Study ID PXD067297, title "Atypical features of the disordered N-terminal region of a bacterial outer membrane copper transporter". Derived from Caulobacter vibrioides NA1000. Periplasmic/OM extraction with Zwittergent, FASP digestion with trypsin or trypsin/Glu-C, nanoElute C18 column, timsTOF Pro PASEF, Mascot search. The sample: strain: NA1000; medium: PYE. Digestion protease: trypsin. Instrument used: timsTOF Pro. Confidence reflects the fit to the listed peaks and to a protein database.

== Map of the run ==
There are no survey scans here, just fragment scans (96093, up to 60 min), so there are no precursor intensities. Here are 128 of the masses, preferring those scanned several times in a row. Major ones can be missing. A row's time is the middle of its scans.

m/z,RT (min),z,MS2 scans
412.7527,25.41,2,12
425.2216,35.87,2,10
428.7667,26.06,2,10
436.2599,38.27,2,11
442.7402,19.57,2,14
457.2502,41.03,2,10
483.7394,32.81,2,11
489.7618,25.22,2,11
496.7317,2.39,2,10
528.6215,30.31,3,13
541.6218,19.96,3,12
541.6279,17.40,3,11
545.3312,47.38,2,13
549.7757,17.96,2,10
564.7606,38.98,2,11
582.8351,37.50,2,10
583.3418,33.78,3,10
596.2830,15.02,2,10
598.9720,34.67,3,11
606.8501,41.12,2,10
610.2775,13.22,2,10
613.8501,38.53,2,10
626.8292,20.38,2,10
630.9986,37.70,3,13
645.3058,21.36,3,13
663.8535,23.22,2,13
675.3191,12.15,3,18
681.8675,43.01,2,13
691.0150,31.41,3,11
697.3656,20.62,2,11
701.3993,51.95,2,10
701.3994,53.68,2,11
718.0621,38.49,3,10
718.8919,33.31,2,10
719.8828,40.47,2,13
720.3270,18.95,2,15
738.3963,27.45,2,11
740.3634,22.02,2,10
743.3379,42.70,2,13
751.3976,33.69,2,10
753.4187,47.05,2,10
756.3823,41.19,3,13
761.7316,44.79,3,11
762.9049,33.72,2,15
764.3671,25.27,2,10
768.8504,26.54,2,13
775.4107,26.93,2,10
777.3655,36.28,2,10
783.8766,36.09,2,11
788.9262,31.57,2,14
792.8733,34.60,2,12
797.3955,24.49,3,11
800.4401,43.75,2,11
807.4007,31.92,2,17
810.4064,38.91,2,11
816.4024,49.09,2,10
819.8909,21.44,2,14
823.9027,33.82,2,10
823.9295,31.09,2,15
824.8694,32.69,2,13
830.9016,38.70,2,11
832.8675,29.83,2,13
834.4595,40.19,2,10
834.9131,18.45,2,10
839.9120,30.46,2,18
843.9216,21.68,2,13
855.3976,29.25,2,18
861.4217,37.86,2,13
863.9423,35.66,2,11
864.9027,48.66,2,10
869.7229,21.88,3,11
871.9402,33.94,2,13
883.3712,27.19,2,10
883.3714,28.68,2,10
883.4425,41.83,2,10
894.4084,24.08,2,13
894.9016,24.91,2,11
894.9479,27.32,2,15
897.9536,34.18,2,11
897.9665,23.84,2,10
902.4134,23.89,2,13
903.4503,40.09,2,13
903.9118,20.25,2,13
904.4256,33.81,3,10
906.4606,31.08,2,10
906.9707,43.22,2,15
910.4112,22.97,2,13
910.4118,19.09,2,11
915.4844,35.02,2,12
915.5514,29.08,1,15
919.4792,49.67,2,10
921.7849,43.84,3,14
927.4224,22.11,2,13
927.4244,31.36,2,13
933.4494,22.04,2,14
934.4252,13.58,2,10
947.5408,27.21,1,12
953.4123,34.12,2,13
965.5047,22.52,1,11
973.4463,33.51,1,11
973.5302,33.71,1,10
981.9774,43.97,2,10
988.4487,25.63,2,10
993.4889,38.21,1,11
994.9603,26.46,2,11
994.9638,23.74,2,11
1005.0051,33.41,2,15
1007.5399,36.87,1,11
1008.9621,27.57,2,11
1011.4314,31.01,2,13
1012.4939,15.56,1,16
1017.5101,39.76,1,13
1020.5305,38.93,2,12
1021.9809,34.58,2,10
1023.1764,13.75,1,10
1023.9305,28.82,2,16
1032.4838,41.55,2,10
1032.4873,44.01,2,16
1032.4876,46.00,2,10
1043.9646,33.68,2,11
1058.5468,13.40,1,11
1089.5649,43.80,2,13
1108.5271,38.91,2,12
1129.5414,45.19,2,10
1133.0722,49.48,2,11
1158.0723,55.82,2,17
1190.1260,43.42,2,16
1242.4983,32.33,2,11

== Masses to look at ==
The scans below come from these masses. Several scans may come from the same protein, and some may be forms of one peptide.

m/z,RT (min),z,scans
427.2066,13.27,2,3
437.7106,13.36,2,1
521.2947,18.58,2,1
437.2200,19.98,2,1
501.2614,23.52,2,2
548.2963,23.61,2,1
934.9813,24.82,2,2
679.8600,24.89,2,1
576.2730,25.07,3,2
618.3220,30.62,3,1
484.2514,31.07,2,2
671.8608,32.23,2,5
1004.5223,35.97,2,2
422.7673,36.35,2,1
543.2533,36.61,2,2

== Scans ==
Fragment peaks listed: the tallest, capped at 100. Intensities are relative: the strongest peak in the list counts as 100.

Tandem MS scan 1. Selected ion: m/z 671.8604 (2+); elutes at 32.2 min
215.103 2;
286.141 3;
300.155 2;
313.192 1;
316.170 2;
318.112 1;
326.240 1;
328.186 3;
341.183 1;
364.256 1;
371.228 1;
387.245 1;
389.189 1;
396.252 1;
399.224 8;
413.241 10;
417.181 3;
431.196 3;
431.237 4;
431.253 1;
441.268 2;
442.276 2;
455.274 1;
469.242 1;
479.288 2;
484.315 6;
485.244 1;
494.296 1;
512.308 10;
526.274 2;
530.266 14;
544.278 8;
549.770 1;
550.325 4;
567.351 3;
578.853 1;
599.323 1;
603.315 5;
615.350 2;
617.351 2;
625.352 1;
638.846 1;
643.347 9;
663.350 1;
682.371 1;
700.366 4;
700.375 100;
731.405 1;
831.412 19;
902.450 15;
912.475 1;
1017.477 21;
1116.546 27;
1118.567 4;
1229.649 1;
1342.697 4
Ion assignments:
431.237,y4
603.315,y6
700.375,y7
831.412,y8
902.450,y9
1017.477,y10
1116.546,y11
1229.649,y12
326.240,b3
441.268,b4
512.308,b5
643.347,b6
912.475,b9
682.371,y7-H2O
549.770,y11-H2O(2+)
494.296,b5-H2O
484.315,a5
615.350,a6
663.350,precursor-NH3(2+)
215.103,int. VD
286.141,int. VDA
318.112,int. DAM
328.186,int. IVD
341.183,int. PATA
399.224,int. IVDA
417.181,int. VDAM
469.242,int. PATAQ
Best match: LIVDAMPATAQGR
Confidence: 0.99
Source protein: Carboxypeptidase S1 (CCNA_03531, A0A0H3CDB9)

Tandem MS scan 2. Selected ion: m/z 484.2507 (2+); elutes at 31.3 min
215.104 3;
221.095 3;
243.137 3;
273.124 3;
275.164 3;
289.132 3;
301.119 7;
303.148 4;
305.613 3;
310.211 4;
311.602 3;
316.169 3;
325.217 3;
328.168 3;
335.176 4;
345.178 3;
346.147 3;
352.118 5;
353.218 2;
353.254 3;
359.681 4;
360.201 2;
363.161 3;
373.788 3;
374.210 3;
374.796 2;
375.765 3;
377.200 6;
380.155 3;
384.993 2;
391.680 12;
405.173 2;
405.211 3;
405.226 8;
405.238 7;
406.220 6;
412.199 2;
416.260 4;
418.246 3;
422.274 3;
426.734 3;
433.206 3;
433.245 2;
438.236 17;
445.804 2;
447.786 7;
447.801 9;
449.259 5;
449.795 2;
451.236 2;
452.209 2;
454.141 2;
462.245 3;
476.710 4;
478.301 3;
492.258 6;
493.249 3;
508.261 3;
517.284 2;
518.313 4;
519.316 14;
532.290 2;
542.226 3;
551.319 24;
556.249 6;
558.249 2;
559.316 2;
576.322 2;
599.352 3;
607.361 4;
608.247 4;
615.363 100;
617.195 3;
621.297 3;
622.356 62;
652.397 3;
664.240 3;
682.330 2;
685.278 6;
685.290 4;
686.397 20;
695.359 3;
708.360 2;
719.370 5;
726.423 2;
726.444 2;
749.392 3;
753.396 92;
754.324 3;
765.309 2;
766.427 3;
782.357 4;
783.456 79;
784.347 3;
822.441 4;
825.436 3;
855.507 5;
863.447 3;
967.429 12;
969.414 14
Ion assignments:
438.236,y4
551.319,y5
622.356,y6
753.396,y7
377.200,y7(2+)
426.734,y8(2+)
215.104,b2
346.147,b3
316.169,int. MAL
405.211,int. ALYG
Best match: DVMALYGAK
Confidence: 0.98
Source protein: Carboxypeptidase S1 (CCNA_03531, A0A0H3CDB9)
Probably mixed in: IAPAPIVMR, charge 2, m/z 484.29; its peaks: b4 353.218, y3 405.226, y4 518.313, y5 615.363, y7 783.456

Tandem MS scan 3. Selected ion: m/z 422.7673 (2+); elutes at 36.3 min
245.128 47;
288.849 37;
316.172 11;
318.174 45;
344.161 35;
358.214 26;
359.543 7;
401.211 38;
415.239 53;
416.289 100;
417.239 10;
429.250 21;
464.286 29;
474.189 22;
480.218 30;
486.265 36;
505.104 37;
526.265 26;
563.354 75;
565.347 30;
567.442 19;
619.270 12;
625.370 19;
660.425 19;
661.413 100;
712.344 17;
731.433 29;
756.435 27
Ion assignments:
416.289,y4
563.354,y5
731.433,y7
429.250,b4
358.214,int. PFL
Best match: IAPFLGVK
Confidence: 0.90
Source protein: Probable peptidoglycan D,D-transpeptidase FtsI (ftsI, B8H0A0)

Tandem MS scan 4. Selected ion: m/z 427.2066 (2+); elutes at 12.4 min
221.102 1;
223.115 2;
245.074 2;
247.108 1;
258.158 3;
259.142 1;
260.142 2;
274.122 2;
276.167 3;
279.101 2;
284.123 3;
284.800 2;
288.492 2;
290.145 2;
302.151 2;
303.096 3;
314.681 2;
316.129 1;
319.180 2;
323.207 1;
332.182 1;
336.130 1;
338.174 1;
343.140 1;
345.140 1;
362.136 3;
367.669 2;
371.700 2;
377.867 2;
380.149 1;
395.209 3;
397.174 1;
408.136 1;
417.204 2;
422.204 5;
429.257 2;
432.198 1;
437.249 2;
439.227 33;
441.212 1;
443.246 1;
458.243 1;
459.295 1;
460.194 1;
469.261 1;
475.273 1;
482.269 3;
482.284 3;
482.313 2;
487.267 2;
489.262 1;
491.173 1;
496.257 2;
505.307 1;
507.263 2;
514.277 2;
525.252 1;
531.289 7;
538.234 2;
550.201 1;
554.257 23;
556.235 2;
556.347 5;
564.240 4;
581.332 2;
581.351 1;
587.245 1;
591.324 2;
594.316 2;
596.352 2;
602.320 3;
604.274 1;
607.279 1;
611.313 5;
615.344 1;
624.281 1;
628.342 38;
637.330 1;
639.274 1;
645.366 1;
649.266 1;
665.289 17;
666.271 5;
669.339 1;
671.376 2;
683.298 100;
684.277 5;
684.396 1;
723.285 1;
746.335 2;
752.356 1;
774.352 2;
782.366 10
Ion assignments:
276.167,y2
439.227,y3
554.257,y4
683.298,y5
782.366,y6
258.158,y2-H2O
259.142,y2-NH3
422.204,y3-NH3
665.289,y5-H2O
666.271,y5-NH3
397.174,b4-H2O
408.136,int. EDY
Best match: AVEDYTR
Confidence: 0.99
Source protein: Carboxypeptidase S1 (CCNA_03531, A0A0H3CDB9)

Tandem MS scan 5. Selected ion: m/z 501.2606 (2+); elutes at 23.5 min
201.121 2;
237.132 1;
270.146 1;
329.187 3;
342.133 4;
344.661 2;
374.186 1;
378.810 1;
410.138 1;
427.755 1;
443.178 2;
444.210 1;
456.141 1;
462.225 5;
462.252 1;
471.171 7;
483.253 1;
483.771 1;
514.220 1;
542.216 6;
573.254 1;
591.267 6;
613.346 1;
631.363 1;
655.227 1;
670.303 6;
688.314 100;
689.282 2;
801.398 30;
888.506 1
Ion assignments:
462.225,y4
591.267,y5
688.314,y6
344.661,y6(2+)
801.398,y7
201.121,b2
329.187,y3-H2O
444.210,y4-H2O
573.254,y5-H2O
670.303,y6-H2O
471.171,int. PEDE
Best match: SLIPEDEAK
Confidence: 0.99
Source protein: Carboxypeptidase S1 (CCNA_03531, A0A0H3CDB9)

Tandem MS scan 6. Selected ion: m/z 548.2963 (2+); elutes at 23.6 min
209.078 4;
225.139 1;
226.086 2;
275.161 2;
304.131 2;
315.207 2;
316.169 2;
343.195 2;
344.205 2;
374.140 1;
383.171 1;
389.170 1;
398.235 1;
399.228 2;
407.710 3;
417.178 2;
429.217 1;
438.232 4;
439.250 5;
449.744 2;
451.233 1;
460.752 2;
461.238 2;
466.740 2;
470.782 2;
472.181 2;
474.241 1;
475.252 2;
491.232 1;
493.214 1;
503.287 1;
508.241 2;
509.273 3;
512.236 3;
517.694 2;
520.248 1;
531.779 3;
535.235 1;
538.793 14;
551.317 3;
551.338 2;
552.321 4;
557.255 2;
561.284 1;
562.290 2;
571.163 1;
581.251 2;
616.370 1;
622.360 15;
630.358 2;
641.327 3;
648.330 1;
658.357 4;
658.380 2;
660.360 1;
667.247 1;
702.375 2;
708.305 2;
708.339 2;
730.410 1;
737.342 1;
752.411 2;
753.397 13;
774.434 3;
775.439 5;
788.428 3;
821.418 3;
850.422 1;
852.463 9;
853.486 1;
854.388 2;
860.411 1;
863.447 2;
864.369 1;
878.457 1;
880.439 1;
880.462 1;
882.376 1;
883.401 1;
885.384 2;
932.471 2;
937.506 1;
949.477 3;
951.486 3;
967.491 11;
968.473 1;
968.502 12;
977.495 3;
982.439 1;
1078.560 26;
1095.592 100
Against scan 2, this peptide measures about 128.09 Da heavier. The peaks in common include that scan's y4, y5, y6 and y7. Shifted by that mass: scan 2's b2 to 343.195 (b3 here), b3 to 474.241 (b4 here).
Ion assignments:
438.232,y4
551.317,y5
622.360,y6
753.397,y7
852.463,y8
967.491,y9
343.195,b3
474.241,b4
658.357,b6
821.418,b7
878.457,b8
949.477,b9
475.252,b9(2+)
641.327,b6-NH3
932.471,b9-NH3
466.740,b9-NH3(2+)
315.207,a3
1095.592,precursor
316.169,int. MAL
417.178,int. DVMA
968.502,y9 isotope
Best match: KDVMALYGAK
Confidence: 0.99
Source protein: Carboxypeptidase S1 (CCNA_03531, A0A0H3CDB9)

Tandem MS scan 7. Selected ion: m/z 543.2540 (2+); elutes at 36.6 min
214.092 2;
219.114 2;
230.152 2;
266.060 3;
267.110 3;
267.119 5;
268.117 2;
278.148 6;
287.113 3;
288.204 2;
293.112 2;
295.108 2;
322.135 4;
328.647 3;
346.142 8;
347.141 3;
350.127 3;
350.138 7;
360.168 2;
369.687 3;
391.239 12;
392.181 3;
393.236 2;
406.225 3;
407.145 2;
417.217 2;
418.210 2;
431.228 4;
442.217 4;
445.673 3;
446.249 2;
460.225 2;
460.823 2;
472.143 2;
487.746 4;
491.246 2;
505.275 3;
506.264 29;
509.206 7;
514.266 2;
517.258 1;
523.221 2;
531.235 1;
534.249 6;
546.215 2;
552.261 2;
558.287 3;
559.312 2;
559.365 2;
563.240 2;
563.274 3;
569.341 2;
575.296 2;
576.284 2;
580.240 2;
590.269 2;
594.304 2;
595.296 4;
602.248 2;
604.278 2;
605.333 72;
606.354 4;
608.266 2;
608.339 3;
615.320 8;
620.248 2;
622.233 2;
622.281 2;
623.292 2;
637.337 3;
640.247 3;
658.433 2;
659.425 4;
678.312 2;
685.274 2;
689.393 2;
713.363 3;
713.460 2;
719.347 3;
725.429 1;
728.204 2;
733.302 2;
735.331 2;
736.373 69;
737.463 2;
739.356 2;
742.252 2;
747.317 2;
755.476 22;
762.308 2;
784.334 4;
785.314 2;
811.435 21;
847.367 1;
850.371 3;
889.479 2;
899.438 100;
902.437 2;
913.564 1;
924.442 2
Ion assignments:
278.148,y2
391.239,y3
506.264,y4
605.333,y5
736.373,y6
899.438,y7
350.138,b3
580.240,b5
719.347,y6-NH3
322.135,a3
534.249,precursor-H2O(2+)
293.112,int. EY
346.142,int. MVD
509.206,int. YMVD
523.221,int. EYMV
Best match: GEYMVDLMK
Confidence: 0.99
Source protein: Carboxypeptidase S1 (CCNA_03531, A0A0H3CDB9)

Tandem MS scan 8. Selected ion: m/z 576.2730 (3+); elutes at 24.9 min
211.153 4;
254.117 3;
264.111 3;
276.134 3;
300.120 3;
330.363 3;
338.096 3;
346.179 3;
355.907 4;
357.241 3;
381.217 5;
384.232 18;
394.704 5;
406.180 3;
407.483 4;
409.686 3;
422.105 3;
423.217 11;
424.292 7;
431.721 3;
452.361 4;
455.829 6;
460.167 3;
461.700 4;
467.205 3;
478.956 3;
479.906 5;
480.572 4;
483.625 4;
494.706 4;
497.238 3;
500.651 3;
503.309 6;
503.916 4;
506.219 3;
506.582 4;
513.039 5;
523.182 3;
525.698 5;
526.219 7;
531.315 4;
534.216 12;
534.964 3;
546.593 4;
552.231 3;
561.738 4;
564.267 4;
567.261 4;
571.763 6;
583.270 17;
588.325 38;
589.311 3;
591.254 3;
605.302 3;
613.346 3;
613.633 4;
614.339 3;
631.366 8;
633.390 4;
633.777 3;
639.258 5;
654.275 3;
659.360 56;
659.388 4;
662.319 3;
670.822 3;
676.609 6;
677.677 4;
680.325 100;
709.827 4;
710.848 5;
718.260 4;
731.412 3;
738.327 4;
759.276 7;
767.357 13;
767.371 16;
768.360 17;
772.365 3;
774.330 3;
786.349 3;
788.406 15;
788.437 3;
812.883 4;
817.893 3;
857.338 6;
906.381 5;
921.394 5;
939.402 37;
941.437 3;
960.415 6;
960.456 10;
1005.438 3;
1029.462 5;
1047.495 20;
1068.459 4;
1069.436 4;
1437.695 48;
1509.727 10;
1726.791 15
Ion assignments:
381.217,y3
583.270,y5
680.325,y6
767.357,y7
939.402,y9
1068.459,y10
384.232,b3
588.325,b5
659.360,b6
788.406,b7
394.704,b7(2+)
423.217,b8(2+)
960.456,b9
1047.495,b10
662.319,y6-H2O
921.394,y9-H2O
461.700,y9-NH3(2+)
526.219,y10-NH3(2+)
561.738,y11-NH3(2+)
1029.462,b10-H2O
564.267,b11-NH3(2+)
738.327,b14-H2O(2+)
631.366,a6
276.134,int. QF
300.120,int. DSP
534.216,int. PSDFS
Best match: RVQFGAEGDSPSDFSK
Confidence: 0.99
Source protein: Carboxypeptidase S1 (CCNA_03531, A0A0H3CDB9)

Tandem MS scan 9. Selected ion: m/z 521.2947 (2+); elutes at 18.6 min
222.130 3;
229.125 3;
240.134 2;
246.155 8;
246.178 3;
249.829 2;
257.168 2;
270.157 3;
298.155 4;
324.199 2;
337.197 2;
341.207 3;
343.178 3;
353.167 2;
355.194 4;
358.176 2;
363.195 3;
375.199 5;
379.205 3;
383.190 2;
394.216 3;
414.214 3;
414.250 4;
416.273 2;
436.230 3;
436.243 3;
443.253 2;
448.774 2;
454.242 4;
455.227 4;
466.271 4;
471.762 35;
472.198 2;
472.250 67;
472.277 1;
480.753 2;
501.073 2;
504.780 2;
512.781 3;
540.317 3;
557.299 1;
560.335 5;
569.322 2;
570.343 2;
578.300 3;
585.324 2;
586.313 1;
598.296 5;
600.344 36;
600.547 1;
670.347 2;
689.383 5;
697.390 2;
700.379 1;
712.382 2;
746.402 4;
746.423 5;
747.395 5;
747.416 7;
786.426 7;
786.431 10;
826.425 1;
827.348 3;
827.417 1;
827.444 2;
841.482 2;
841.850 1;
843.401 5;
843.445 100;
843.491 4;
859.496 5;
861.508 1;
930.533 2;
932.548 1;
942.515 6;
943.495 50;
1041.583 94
Ion assignments:
246.155,y2
375.199,y3
472.250,y4
600.344,y5
786.426,y6
843.445,y7
942.515,y8
471.762,y8(2+)
570.343,b5
358.176,y3-NH3
454.242,y4-H2O
455.227,y4-NH3
826.425,y7-NH3
512.781,precursor-NH3(2+)
1041.583,precursor
343.178,int. VGW
Best match: VVGWKPEAR
Confidence: 0.99
Source protein: Carboxypeptidase S1 (CCNA_03531, A0A0H3CDB9)

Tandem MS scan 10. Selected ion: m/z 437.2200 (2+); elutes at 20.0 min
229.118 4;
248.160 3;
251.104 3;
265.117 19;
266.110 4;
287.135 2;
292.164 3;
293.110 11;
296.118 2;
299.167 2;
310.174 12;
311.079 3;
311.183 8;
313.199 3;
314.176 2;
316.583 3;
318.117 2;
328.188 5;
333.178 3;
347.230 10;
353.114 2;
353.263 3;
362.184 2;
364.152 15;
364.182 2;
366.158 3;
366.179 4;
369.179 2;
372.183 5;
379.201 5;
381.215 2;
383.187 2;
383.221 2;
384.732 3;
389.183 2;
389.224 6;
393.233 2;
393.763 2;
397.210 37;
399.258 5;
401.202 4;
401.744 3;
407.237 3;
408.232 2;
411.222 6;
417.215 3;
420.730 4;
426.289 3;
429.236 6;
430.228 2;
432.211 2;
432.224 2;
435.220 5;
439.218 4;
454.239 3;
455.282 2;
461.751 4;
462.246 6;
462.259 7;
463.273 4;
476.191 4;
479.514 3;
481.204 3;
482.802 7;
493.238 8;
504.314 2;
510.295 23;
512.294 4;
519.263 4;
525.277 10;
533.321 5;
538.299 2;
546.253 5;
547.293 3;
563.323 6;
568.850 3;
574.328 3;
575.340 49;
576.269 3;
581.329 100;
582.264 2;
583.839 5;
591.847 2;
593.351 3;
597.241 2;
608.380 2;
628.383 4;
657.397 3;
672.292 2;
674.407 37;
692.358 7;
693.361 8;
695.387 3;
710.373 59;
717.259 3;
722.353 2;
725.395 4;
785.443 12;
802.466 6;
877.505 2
Ion assignments:
310.174,y2
397.210,y3
510.295,y4
581.329,y5
710.373,y6
293.110,b2
364.152,b3
292.164,y2-H2O
379.201,y3-H2O
563.323,y5-H2O
692.358,y6-H2O
546.253,b5-H2O
265.117,a2
251.104,int. SY
401.202,int. EALS
Best match: YEALSYK
Confidence: 0.99
Source protein: Carboxypeptidase S1 (CCNA_03531, A0A0H3CDB9)
Probably mixed in: AQVIDVTK, charge 2, m/z 437.26; its peaks: y2 248.160, y3 347.230, y4 462.259, y5 575.340, y6 674.407, y7 802.466

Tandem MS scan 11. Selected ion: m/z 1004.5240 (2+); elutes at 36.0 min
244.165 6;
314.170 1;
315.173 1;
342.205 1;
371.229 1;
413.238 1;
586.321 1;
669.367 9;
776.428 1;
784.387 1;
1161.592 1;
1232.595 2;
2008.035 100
Ion assignments:
244.165,y2
669.367,y6
784.387,y7
1161.592,y10
314.170,b3
413.238,b4
2008.035,precursor
Best match: IAEVVYTAYTLDGPRDPK
Confidence: 0.90
Source protein: Carboxypeptidase S1 (CCNA_03531, A0A0H3CDB9)

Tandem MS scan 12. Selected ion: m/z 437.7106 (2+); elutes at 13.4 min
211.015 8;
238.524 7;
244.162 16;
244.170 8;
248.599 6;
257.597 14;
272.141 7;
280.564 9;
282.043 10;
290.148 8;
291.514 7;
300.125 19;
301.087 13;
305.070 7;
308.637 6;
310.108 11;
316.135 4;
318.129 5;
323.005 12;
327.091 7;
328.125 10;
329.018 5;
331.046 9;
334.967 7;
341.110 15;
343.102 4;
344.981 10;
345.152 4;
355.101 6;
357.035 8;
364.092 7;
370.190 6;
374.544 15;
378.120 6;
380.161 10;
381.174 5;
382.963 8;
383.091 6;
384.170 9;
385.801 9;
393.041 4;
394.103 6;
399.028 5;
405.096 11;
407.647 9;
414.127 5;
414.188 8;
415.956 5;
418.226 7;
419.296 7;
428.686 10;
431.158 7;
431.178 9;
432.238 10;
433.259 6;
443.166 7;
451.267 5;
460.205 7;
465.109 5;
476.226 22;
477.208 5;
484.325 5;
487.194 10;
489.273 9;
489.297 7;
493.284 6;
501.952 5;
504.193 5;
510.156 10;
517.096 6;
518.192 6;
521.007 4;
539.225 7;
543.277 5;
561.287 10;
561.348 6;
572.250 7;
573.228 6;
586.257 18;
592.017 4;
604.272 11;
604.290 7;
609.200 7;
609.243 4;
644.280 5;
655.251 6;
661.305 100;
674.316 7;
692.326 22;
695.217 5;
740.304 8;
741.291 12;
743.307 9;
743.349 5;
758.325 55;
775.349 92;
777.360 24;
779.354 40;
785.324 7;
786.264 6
Ion assignments:
290.148,y2
476.226,y3
604.290,y4
661.305,y5
775.349,y6
644.280,y5-NH3
758.325,y6-NH3
487.194,int. GQWD
Best match: VNGQWDR
Confidence: 0.99
Source protein: Carboxypeptidase S1 (CCNA_03531, A0A0H3CDB9)

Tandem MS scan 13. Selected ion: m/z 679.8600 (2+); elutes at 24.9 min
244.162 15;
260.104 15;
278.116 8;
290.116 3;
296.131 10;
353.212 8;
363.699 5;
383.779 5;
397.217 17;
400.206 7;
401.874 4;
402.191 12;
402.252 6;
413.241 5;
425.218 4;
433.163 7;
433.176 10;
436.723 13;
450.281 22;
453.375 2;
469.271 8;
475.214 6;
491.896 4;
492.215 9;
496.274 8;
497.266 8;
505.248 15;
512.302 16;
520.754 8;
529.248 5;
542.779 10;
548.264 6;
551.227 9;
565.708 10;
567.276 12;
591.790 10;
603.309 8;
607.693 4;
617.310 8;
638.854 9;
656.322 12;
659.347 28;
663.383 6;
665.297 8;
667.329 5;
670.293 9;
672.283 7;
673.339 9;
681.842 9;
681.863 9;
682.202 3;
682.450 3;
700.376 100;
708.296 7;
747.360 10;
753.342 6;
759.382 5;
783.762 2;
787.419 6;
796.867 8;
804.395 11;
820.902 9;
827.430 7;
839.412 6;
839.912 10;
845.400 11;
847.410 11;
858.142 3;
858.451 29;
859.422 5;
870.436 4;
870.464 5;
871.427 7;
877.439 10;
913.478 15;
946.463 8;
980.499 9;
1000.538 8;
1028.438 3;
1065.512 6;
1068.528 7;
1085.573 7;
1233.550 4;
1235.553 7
Against scan 1, this peptide measures about 16.00 Da heavier. The peaks in common include that scan's b5, y6 and y7. Moved by the same mass: scan 1's b6 to 659.347, y8 to 847.410.
Ion assignments:
603.309,y6
700.376,y7
847.410,y8
512.302,b5
659.347,b6
827.430,b8
433.176,int. VDAM[Oxidation]
Best match: LIVDAM[Oxidation]PATAQGR
Confidence: 0.90
Source protein: Carboxypeptidase S1 (CCNA_03531, A0A0H3CDB9)

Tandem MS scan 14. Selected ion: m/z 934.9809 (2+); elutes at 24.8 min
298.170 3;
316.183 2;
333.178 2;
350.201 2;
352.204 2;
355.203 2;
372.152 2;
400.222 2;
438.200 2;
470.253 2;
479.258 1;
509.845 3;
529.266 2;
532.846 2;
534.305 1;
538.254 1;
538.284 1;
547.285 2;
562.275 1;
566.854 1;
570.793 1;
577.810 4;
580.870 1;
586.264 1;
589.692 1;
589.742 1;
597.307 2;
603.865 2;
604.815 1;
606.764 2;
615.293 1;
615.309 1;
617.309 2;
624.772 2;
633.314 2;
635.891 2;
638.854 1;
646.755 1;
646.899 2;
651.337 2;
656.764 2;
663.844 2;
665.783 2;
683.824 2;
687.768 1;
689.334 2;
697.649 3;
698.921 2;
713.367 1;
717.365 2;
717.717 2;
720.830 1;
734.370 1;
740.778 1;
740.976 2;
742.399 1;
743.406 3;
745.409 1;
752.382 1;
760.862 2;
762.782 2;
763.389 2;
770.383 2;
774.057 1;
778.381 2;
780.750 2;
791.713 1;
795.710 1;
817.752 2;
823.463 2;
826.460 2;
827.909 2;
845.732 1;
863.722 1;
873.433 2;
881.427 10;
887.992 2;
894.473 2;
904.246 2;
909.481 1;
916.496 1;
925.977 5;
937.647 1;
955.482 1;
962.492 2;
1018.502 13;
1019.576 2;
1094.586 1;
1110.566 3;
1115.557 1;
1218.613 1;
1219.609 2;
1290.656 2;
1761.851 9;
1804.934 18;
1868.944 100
Ion assignments:
547.285,y4
743.406,y6
1018.502,y9
1218.613,y11
827.909,y15(2+)
316.183,b3
479.258,b4
651.337,b6
752.382,b7
529.266,y4-H2O
633.314,b6-H2O
734.370,b7-H2O
925.977,precursor-H2O(2+)
1868.944,precursor
Best match: TLTYTATVGAM[Oxidation]PVRDEK
Confidence: 0.90
Source protein: Carboxypeptidase S1 (CCNA_03531, A0A0H3CDB9)

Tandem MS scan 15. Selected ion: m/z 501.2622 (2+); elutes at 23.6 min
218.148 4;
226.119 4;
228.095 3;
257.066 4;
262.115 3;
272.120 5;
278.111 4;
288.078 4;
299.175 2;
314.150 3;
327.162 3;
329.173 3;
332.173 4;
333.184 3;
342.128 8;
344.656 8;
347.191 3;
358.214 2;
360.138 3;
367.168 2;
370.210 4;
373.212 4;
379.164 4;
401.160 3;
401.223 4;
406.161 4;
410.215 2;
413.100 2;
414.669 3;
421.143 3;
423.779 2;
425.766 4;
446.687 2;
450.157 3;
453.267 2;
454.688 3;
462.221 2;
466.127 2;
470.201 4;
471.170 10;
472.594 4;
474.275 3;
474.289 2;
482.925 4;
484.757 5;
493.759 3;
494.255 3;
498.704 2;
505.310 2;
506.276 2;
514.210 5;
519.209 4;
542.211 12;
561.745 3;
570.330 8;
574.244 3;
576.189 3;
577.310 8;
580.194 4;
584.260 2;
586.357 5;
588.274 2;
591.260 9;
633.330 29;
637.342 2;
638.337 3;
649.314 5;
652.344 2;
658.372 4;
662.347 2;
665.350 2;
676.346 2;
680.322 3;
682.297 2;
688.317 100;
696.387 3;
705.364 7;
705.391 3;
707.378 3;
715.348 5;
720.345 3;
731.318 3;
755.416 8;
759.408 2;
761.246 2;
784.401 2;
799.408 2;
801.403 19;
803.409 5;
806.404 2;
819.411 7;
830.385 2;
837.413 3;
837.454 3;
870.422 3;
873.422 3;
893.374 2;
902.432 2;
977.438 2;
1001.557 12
The same precursor as scan 5 and at about the same time. The peaks in common include scan 5's y4, y5, y6, y6(2+) and y7.
Ion assignments:
218.148,y2
347.191,y3
462.221,y4
591.260,y5
688.317,y6
344.656,y6(2+)
801.403,y7
574.244,y5-NH3
837.413,b8-H2O
342.128,int. PED
453.267,int. LIPE
471.170,int. PEDE
542.211,int. PEDEA
Best match: SLIPEDEAK
Confidence: 0.99
Source protein: Carboxypeptidase S1 (CCNA_03531, A0A0H3CDB9)

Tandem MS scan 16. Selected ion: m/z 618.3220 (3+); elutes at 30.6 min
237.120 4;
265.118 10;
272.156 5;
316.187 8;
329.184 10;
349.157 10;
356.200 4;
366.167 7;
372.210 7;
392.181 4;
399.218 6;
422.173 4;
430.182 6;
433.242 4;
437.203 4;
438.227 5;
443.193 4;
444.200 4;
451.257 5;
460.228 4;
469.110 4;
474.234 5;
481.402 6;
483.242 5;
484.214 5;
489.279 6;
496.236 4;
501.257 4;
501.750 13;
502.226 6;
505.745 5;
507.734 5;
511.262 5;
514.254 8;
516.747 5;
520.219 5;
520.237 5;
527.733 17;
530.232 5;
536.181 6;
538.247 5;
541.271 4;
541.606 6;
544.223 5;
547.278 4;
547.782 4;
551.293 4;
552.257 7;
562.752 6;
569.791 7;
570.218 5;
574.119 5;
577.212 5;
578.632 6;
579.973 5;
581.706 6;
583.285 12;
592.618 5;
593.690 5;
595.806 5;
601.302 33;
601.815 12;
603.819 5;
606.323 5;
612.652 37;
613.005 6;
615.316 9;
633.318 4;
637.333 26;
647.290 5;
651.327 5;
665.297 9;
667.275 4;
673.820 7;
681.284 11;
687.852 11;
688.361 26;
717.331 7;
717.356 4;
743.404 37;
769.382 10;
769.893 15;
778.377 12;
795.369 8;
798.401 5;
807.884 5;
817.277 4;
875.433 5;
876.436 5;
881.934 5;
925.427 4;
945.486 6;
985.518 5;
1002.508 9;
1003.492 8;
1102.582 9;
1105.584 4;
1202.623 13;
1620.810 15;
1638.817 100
Relative to scan 14, this peptide measures about 16.00 Da lighter. Recurring here: scan 14's b3, b6, y4 and y6. Shifted by that mass: that scan's y9 to 1002.508, y11 to 1202.623.
Ion assignments:
547.278,y4
743.404,y6
372.210,y6(2+)
945.486,y8
1002.508,y9
501.750,y9(2+)
551.293,y10(2+)
1202.623,y11
601.815,y11(2+)
637.333,y12(2+)
687.852,y13(2+)
769.382,y14(2+)
1638.817,y15
316.187,b3
651.327,b6
1620.810,y15-H2O
633.318,b6-H2O
612.652,precursor-NH3(3+)
329.184,int. ATVG
366.167,int. TYT
437.203,int. TYTA
Best match: TLTYTATVGAMPVRDEK
Confidence: 0.99
Source protein: Carboxypeptidase S1 (CCNA_03531, A0A0H3CDB9)

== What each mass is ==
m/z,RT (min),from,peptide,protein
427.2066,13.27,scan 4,AVEDYTR,Carboxypeptidase S1 (A0A0H3CDB9)
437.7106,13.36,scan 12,VNGQWDR,Carboxypeptidase S1 (A0A0H3CDB9)
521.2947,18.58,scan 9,VVGWKPEAR,Carboxypeptidase S1 (A0A0H3CDB9)
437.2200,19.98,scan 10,YEALSYK,Carboxypeptidase S1 (A0A0H3CDB9)
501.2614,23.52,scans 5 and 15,SLIPEDEAK,Carboxypeptidase S1 (A0A0H3CDB9)
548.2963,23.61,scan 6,KDVMALYGAK,Carboxypeptidase S1 (A0A0H3CDB9)
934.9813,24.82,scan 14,TLTYTATVGAM[Oxidation]PVRDEK,Carboxypeptidase S1 (A0A0H3CDB9)
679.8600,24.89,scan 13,LIVDAM[Oxidation]PATAQGR,Carboxypeptidase S1 (A0A0H3CDB9)
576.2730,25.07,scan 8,RVQFGAEGDSPSDFSK,Carboxypeptidase S1 (A0A0H3CDB9)
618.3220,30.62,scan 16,TLTYTATVGAMPVRDEK,Carboxypeptidase S1 (A0A0H3CDB9)
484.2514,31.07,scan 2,DVMALYGAK,Carboxypeptidase S1 (A0A0H3CDB9)
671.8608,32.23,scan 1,LIVDAMPATAQGR,Carboxypeptidase S1 (A0A0H3CDB9)
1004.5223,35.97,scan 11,IAEVVYTAYTLDGPRDPK,Carboxypeptidase S1 (A0A0H3CDB9)
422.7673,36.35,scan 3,IAPFLGVK,ftsI
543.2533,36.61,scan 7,GEYMVDLMK,Carboxypeptidase S1 (A0A0H3CDB9)

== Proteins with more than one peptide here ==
- Scans 1, 2, 4, 5, 6, 7, 8, 9, 10, 11, 12, 13, 14, 15 and 16: 12 peptides of Carboxypeptidase S1 (CCNA_03531, A0A0H3CDB9). These scans cover residues 66-82, 86-103, 129-144, 171-179, 287-302, 395-417, 459-471 and 495-504 of its 504 residues.